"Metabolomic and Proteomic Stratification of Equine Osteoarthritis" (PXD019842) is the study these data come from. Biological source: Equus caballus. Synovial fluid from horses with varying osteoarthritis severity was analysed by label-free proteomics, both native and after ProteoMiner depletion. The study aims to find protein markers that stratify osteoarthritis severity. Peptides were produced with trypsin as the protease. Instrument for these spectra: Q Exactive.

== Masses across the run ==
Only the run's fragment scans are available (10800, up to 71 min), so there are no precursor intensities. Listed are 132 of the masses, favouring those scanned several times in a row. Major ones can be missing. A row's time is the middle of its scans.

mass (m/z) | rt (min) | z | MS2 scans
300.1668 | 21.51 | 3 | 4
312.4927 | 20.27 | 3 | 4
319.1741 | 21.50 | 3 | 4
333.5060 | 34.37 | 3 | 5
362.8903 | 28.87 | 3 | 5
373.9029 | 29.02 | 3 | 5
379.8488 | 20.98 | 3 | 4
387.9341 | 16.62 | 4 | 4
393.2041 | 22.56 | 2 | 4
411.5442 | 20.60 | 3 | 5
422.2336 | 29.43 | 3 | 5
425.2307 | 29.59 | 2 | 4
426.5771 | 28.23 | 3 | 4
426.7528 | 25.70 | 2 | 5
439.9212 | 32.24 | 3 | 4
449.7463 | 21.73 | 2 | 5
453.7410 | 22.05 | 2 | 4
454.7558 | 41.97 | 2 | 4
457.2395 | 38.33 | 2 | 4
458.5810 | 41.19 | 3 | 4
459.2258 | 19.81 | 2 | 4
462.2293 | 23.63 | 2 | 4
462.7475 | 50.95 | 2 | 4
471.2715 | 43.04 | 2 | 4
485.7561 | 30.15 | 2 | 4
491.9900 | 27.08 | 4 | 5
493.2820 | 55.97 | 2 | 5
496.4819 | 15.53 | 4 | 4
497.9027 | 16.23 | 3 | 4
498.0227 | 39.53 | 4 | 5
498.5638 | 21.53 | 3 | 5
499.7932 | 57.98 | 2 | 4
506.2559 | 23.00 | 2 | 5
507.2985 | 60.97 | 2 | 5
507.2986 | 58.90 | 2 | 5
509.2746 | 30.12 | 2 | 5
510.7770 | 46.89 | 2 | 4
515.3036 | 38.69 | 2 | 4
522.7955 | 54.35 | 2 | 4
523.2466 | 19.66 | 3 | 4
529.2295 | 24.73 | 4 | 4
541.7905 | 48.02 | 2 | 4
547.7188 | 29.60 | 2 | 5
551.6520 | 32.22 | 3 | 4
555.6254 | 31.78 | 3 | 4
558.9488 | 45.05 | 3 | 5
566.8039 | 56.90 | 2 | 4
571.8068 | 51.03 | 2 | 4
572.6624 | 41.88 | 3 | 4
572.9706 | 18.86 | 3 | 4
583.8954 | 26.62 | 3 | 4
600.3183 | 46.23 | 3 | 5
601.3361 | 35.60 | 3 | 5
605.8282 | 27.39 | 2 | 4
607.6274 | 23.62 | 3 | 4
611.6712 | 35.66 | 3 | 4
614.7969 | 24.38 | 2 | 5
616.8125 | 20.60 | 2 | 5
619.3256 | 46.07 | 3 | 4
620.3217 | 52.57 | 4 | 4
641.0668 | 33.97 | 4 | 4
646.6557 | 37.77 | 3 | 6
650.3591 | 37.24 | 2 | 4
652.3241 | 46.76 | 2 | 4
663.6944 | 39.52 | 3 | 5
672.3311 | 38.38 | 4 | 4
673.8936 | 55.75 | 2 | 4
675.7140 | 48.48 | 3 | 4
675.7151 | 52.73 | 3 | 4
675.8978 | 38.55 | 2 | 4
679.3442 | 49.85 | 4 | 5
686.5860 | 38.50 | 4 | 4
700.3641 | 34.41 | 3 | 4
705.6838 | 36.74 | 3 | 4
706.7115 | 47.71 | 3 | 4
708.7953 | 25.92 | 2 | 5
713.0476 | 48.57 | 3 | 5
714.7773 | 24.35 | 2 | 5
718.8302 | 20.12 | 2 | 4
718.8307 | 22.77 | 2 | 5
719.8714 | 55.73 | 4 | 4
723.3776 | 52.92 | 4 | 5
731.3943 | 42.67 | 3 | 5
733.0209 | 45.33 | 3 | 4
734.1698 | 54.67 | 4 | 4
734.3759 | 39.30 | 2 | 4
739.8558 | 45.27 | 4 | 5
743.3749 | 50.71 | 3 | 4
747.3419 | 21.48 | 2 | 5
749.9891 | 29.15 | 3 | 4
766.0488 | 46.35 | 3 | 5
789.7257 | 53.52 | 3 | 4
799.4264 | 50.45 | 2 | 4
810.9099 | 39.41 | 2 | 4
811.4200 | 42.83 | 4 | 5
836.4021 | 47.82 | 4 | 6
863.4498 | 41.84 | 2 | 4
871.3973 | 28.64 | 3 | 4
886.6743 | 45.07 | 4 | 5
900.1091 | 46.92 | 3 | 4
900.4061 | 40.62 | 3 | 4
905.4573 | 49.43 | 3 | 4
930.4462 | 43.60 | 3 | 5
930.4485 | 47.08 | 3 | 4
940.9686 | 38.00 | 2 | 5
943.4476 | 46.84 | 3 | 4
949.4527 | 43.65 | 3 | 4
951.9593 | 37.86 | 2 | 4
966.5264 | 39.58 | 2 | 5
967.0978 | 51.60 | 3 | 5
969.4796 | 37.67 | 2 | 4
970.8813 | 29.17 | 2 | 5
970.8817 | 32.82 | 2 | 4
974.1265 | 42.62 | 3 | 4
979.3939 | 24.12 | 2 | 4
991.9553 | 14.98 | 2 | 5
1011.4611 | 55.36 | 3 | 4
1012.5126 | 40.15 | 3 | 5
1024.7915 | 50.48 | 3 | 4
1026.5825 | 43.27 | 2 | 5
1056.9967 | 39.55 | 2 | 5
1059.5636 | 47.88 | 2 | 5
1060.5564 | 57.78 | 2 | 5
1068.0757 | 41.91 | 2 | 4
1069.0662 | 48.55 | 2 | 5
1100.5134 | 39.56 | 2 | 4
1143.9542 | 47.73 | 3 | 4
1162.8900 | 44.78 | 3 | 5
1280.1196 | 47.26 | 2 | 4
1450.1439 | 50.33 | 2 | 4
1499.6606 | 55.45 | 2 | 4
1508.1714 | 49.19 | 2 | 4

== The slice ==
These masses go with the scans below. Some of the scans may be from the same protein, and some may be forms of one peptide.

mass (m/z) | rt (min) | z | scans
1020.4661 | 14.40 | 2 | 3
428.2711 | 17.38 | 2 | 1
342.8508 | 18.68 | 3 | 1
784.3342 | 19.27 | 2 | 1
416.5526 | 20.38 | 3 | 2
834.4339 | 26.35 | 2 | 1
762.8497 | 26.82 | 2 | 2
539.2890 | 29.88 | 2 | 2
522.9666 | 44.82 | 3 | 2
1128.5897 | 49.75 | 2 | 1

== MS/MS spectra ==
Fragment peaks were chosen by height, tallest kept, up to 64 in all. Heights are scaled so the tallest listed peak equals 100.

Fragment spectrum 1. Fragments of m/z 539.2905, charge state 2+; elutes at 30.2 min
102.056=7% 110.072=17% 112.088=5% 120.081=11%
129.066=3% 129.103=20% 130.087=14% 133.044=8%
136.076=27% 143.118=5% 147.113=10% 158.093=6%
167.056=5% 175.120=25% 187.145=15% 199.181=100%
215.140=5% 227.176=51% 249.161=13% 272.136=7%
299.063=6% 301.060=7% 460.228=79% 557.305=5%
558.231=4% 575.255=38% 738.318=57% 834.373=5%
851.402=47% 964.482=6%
Peak labels: immonium R-NH3 112.09, immonium Y 136.08, y1-NH3 158.09, y1 175.12, a2 199.18, b2 227.18, y2-NH3 272.14, y4 460.23, y5-NH3 558.23, y5 575.26, y6 738.32, y7-NH3 834.37, y7 851.40, y8 964.48
Ranked matches:
1. LLIYN(deam)GNNR 98%
Source protein: Immmunoglobulin lambda light chain variable region (IGL, A0A0A1E6I7)

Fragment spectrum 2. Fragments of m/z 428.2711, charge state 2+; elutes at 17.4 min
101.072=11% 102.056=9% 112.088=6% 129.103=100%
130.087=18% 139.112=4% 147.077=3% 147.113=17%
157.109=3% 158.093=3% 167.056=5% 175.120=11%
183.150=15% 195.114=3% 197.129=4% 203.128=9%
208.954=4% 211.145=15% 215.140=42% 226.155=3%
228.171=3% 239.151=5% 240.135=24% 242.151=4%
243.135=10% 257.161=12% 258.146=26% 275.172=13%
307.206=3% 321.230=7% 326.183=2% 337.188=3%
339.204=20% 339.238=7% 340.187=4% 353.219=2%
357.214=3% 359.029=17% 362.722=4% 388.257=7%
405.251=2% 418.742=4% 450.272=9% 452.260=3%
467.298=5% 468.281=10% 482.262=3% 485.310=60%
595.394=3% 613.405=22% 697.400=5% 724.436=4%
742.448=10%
Peak labels: immonium Q 101.07, immonium E 102.06, y1-H2O 129.10, y1-NH3 130.09, y1 147.11, PL-CO internal 183.15, PL internal 211.15, a2 215.14, KP internal 226.16, LQ internal 242.15, b2 243.14, y2-H2O 257.16, y2-NH3 258.15, y2 275.17, y5²⁺ 307.21, PLQ internal 339.20, KPL internal 339.24, b3-H2O 353.22, y6-H2O²⁺ 362.72, y3 388.26, b4-H2O 450.27, y4-H2O 467.30, b4 468.28, y4 485.31, y5 613.41, y6-H2O 724.44, y6 742.45
Ranked matches:
1. LEKPLQK 99%
Source protein: Toll-like receptor 9 (TLR7, A1XC20)

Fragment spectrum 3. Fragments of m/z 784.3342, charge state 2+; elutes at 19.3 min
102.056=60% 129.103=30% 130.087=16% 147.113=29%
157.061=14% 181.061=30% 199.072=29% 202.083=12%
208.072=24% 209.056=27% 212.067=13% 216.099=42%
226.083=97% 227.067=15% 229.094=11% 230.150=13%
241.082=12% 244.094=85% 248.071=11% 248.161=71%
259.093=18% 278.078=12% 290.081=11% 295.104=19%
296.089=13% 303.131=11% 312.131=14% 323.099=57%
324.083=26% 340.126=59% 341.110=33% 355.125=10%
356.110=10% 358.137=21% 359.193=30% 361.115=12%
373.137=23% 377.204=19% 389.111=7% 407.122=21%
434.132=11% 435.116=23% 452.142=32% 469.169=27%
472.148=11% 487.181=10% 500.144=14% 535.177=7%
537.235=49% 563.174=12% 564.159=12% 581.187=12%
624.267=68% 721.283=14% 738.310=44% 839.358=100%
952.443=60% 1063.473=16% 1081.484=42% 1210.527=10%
Peak labels: a1 102.06, y1-H2O 129.10, y1-NH3 130.09, y1 147.11, NS internal 202.08, a2 216.10, b2-H2O 226.08, b2-NH3 227.07, NN internal 229.09, y2-H2O 230.15, EE-H2O internal 241.08, b2 244.09, SC(cam) internal 248.07, y2 248.16, EE internal 259.09, C(cam)E internal 290.08, TNS internal 303.13, b3-H2O 340.13, b3-NH3 341.11, NEE-H2O internal 355.13, b3 358.14, y3-H2O 359.19, NEE internal 373.14, y3 377.20, b4-H2O 469.17, b4 487.18, y4 537.24, y5 624.27, y6-NH3 721.28, y6 738.31, y7 839.36, y8 952.44, y9-H2O 1063.47, y9 1081.48, y10 1210.53
Ranked matches:
1. ENNEELTNSC(cam)ETK 99%
Source protein: Thiol proteinase inhibitor (KNG1, A0A5F5PUE2)

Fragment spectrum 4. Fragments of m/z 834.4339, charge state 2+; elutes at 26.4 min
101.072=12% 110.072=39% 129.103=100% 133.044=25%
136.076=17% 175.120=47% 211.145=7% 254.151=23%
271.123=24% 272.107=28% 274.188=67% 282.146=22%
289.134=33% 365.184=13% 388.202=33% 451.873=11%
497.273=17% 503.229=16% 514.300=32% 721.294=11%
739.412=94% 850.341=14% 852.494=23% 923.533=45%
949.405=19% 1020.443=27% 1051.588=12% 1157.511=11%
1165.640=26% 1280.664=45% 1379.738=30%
Peak labels: immonium Q 101.07, a1 133.04, y1 175.12, LP internal 211.15, b2-H2O 271.12, b2-NH3 272.11, b2 289.13, b3 388.20, y4-NH3 497.27, b4 503.23, y4 514.30, y6 739.41, y7 852.49, y8 923.53, y9 1051.59, y10 1165.64, y11 1280.66, y12 1379.74
Ranked matches:
1. C(cam)KVN(deam)NQALPQPIER 99%
Source protein: Immunoglobulin heavy constant mu (IGHM, A0A3Q2I9S7)

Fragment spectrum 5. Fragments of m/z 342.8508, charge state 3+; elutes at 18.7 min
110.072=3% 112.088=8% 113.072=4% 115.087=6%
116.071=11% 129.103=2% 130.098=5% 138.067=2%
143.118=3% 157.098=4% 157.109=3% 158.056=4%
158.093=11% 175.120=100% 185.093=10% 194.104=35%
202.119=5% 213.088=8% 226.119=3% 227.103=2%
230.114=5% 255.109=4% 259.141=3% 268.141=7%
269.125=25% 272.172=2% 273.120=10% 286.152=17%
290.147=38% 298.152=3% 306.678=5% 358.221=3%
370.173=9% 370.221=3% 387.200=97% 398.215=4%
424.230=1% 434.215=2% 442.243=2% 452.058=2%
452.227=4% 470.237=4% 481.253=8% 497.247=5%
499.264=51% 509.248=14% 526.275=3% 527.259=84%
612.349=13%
Peak labels: immonium R-NH3 112.09, PS-CO internal 157.10, y1-H2O 157.11, y1-NH3 158.09, y1 175.12, PS internal 185.09, y3²⁺ 194.10, PD internal 213.09, b2-H2O 268.14, b2-NH3 269.13, y2-NH3 273.12, b2 286.15, y2 290.15, y3-NH3 370.17, y3 387.20, RPSG internal 398.22, a4 442.24, b4-H2O 452.23, b4 470.24, a5 499.26, b5-H2O 509.25, b5 527.26
Ranked matches:
1. ERPSGIPDR 99%
Source protein: a variant or close relative of Immmunoglobulin lambda light chain variable region (IGL, A0A0A1E6K4)

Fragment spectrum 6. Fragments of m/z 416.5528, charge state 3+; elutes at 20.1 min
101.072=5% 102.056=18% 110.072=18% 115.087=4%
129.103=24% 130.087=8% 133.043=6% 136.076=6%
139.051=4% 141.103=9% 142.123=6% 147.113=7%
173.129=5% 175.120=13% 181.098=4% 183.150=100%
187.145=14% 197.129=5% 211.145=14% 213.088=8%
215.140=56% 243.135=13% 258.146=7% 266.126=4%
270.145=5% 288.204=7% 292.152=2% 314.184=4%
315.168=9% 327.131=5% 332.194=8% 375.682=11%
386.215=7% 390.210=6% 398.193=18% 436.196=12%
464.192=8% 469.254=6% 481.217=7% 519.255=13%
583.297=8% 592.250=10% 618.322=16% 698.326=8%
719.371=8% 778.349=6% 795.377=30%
Peak labels: no assignments
Ranked matches: none found

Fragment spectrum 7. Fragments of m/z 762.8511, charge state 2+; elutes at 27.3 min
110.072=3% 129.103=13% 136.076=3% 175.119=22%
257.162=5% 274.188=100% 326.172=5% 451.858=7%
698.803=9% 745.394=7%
Peak labels: no assignments
Ranked matches: no confident match

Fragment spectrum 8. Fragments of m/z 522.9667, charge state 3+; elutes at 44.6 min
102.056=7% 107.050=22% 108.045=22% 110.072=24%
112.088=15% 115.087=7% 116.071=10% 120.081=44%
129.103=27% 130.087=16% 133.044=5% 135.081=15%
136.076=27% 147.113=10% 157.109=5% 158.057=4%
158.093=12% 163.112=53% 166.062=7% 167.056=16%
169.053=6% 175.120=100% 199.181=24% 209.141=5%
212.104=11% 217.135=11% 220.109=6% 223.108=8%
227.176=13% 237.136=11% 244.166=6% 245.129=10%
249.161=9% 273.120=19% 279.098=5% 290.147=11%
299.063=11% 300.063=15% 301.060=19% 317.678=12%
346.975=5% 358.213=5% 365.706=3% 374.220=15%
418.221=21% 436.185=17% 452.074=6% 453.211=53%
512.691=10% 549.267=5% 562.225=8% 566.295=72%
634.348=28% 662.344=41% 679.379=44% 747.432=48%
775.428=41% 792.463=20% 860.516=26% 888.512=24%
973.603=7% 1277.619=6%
Peak labels: immonium R-NH3 112.09, immonium F 120.08, immonium Y 136.08, y1-H2O 157.11, y1-NH3 158.09, y1 175.12, IL-CO internal 199.18, PF-CO internal 217.14, IL internal 227.18, PF internal 245.13, y2-NH3 273.12, YD internal 279.10, y2 290.15, PFI internal 358.21, b3 418.22, y3-NH3 436.19, y3 453.21, y4-NH3 549.27, y4 566.30, a5 634.35, b5 662.34, y5 679.38, a6 747.43, b6 775.43, y6 792.46, a7 860.52, b7 888.51
Ranked matches:
1. FNRPFILIIYDR 99%
Source protein: a variant or close relative of Serpin family A member 1 (SERPINA1, A0A5F5PRE7)

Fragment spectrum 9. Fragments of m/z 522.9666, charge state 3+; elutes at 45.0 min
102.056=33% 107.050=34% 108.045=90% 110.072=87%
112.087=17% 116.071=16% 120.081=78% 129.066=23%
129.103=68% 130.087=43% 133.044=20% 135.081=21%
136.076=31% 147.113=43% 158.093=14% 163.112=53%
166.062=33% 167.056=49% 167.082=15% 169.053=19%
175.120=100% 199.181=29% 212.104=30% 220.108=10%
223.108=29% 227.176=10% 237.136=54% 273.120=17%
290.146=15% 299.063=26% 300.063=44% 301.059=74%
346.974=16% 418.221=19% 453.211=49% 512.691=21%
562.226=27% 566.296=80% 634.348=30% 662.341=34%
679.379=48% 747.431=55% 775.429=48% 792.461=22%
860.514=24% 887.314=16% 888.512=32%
Same precursor as scan 8 and at about the same time. The peaks in common include that scan's b6, b7, y1, y2, y3, y4, y5 and y6.
Peak labels: immonium R-NH3 112.09, immonium F 120.08, immonium Y 136.08, y1-NH3 158.09, y1 175.12, y2-NH3 273.12, y2 290.15, b3 418.22, y3 453.21, y4 566.30, a5 634.35, b5 662.34, y5 679.38, a6 747.43, b6 775.43, y6 792.46, a7 860.51, b7 888.51
Ranked matches:
1. FNRPFILIIYDR 99%
Source protein: a variant or close relative of Serpin family A member 1 (SERPINA1, A0A5F5PRE7)

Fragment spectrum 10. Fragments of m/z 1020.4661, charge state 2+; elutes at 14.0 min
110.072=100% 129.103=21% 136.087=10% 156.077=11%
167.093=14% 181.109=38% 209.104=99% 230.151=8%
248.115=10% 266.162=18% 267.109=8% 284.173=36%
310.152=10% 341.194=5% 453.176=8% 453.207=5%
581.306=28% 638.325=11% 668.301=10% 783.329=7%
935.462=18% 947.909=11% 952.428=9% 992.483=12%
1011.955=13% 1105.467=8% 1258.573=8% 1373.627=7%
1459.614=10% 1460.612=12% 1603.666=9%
Peak labels: immonium H 110.07, y1-H2O 129.10, a2 181.11, b2 209.10, TK internal 230.15, y2-H2O 266.16, EH internal 267.11, y2 284.17, b3 310.15, y5 581.31, b6 668.30, y8 935.46, precursor-NH3²⁺ 1011.96, b9 1105.47, y10 1258.57, b12 1459.61, b12 isotope 1460.61
Ranked matches:
1. HATKDDNEH(cam)PQEPAEHK 30%
2. HATKDDNE(cam)HPQEPAEHK 10%
3. something unlisted 60%
These differ only in where the modification sits.
Source protein: Serpin family A member 1 (SERPINA1, A0A5F5PRE7), if the peptide is right

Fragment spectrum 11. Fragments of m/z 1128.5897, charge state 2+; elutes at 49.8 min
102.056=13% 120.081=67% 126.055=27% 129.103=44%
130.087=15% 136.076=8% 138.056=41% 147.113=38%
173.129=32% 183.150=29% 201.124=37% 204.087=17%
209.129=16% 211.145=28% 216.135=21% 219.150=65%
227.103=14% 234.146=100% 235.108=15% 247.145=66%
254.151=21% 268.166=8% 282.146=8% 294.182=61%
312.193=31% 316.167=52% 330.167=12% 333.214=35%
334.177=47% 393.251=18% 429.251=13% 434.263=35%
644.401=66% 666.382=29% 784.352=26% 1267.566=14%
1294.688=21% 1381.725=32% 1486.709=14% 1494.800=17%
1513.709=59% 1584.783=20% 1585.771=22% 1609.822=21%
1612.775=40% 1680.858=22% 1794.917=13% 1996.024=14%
Peak labels: immonium E 102.06, immonium F 120.08, y1-H2O 129.10, y1-NH3 130.09, y1 147.11, SL-CO internal 173.13, PL-CO internal 183.15, SL internal 201.12, PL internal 211.15, y2-H2O 216.14, a2 219.15, y2 234.15, FS internal 235.11, b2 247.15, PLT-H2O internal 294.18, PLT internal 312.19, b3-H2O 316.17, SLE internal 330.17, y3 333.21, b3 334.18, b4-H2O 429.25, y4 434.26, y6 644.40, y12 1294.69, y13 1381.73, y14 1494.80, b14 1513.71, a15 1584.78, y15 1609.82, b15 1612.78, y16 1680.86
Ranked matches:
1. VFSLEADLSGITEEVPLTVSK + a sodium ion in place of a proton (+21.982 Da) (site open) 90%
Source protein: Serpin domain-containing protein (A0A9L0RRV2)

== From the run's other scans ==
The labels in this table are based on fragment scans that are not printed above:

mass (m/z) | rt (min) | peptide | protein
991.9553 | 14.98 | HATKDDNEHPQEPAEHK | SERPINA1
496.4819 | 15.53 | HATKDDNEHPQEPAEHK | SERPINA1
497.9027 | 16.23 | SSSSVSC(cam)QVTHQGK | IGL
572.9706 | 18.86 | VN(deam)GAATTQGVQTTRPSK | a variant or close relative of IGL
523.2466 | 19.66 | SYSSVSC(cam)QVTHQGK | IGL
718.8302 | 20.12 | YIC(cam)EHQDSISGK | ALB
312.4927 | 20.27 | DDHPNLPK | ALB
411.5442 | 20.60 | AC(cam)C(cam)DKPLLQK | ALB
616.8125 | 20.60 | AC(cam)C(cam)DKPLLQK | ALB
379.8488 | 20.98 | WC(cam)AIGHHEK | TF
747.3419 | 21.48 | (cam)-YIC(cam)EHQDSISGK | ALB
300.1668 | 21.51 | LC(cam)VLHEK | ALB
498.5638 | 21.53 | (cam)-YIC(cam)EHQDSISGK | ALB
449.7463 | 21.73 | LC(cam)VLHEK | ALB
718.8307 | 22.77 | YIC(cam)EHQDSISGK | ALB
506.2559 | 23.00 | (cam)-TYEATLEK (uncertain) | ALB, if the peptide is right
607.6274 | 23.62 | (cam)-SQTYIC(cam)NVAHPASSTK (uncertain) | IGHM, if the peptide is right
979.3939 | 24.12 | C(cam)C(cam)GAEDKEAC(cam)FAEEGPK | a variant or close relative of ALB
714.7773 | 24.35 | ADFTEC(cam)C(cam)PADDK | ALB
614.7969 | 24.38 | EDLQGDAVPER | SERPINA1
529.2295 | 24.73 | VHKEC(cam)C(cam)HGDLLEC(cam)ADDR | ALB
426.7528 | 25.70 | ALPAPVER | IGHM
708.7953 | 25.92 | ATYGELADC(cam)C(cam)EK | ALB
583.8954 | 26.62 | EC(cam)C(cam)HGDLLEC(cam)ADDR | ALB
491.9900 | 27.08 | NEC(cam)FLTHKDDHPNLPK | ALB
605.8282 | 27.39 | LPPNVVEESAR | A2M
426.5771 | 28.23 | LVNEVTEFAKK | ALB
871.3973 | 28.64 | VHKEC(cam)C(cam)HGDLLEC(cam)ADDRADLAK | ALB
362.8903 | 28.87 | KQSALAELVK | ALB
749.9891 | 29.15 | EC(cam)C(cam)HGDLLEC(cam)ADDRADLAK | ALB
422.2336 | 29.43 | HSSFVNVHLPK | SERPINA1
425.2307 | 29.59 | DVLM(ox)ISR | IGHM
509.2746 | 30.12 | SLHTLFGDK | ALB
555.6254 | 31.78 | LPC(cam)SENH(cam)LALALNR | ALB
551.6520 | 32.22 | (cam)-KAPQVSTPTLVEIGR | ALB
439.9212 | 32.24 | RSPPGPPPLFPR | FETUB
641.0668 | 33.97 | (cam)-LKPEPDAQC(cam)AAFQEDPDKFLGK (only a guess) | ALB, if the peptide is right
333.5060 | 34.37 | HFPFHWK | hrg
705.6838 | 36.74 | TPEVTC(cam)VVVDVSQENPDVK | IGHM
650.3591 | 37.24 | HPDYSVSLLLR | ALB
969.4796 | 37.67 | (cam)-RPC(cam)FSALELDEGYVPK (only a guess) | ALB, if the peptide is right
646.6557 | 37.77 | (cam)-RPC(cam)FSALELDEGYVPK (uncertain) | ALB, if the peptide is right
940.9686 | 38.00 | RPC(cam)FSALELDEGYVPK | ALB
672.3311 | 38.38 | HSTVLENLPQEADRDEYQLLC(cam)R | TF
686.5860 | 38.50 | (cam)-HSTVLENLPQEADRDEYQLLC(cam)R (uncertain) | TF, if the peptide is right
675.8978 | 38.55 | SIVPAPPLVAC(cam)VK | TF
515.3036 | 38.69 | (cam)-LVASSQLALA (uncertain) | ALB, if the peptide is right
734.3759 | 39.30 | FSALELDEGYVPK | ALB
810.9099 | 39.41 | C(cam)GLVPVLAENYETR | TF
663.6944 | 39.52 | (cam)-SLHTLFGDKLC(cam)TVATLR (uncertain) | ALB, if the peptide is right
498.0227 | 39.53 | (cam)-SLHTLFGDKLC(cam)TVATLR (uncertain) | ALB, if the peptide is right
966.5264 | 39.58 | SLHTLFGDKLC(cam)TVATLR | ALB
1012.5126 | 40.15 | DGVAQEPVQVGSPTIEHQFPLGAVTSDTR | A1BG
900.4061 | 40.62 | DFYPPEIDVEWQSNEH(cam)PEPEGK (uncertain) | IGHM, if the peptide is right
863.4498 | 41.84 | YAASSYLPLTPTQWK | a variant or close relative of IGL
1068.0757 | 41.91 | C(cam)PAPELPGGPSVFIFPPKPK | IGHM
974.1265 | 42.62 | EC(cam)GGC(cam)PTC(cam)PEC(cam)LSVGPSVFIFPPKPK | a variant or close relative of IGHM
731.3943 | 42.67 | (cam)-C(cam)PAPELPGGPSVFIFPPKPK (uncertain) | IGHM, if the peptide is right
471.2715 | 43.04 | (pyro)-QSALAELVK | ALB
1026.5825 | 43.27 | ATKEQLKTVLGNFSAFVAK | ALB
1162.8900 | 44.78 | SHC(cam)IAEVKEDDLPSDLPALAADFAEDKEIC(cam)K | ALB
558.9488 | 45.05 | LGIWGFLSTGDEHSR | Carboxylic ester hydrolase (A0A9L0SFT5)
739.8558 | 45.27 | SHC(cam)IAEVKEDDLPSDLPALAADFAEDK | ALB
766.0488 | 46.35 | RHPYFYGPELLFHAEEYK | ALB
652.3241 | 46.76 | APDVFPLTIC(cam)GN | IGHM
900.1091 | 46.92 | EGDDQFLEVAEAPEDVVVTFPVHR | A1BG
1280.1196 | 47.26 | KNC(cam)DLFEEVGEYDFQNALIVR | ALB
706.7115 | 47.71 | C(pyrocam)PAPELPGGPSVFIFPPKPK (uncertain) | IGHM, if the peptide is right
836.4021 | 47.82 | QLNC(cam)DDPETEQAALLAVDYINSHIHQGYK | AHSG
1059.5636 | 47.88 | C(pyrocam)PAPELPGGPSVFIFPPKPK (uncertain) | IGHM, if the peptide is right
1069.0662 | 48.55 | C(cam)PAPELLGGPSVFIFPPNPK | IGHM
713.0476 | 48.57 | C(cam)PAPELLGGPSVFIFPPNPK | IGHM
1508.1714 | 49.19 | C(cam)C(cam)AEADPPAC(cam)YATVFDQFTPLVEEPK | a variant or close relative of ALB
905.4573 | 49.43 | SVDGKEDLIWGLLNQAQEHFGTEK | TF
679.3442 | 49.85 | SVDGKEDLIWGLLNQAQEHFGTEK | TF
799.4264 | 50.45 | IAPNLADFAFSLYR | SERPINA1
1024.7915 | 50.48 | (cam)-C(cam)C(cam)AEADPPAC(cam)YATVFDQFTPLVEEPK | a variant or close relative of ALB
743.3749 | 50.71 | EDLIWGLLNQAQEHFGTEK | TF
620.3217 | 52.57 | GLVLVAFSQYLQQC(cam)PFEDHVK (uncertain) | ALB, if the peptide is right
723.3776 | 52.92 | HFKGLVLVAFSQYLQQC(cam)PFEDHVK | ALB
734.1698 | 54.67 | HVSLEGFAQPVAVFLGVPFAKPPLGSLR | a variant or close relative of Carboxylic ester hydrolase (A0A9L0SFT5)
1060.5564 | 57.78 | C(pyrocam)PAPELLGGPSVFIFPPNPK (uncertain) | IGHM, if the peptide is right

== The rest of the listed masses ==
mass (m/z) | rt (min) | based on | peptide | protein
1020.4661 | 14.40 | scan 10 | HATKDDNEH(cam)PQEPAEHK (only a guess) | SERPINA1, if the peptide is right
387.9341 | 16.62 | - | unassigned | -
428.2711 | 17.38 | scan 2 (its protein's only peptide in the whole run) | LEKPLQK | TLR7 (rests on one peptide)
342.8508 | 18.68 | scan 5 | ERPSGIPDR | a variant or close relative of IGL
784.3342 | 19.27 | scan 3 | ENNEELTNSC(cam)ETK | KNG1
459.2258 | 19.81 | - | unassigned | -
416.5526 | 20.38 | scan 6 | unassigned | -
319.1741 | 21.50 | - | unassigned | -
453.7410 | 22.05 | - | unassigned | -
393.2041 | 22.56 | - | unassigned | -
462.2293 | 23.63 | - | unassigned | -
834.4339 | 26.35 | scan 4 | C(cam)KVN(deam)NQALPQPIER | IGHM
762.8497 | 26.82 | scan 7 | unassigned | -
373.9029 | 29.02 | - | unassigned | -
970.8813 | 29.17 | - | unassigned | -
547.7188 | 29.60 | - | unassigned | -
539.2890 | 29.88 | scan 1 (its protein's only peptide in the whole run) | LLIYN(deam)GNNR | IGL (rests on one peptide)
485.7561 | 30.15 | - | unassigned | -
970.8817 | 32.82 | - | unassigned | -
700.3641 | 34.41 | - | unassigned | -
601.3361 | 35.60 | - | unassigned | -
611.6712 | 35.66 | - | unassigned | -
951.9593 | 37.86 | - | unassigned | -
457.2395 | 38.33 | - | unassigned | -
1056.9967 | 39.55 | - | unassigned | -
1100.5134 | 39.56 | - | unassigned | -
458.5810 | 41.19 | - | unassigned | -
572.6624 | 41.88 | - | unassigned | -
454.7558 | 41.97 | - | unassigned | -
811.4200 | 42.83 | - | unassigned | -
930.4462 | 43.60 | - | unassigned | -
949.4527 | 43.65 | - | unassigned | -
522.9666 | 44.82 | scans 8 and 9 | FNRPFILIIYDR | a variant or close relative of SERPINA1
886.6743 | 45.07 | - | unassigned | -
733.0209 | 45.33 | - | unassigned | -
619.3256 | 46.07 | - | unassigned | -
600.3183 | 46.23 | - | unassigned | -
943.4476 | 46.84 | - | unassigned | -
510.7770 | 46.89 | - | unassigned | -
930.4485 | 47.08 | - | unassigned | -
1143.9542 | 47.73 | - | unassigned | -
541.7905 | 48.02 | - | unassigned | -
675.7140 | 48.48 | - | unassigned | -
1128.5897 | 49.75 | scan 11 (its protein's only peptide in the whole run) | VFSLEADLSGITEEVPLTVSK with a sodium ion in place of a proton (+21.982 Da) (unlocalised) | Serpin domain-containing protein (A0A9L0RRV2) (rests on one peptide)
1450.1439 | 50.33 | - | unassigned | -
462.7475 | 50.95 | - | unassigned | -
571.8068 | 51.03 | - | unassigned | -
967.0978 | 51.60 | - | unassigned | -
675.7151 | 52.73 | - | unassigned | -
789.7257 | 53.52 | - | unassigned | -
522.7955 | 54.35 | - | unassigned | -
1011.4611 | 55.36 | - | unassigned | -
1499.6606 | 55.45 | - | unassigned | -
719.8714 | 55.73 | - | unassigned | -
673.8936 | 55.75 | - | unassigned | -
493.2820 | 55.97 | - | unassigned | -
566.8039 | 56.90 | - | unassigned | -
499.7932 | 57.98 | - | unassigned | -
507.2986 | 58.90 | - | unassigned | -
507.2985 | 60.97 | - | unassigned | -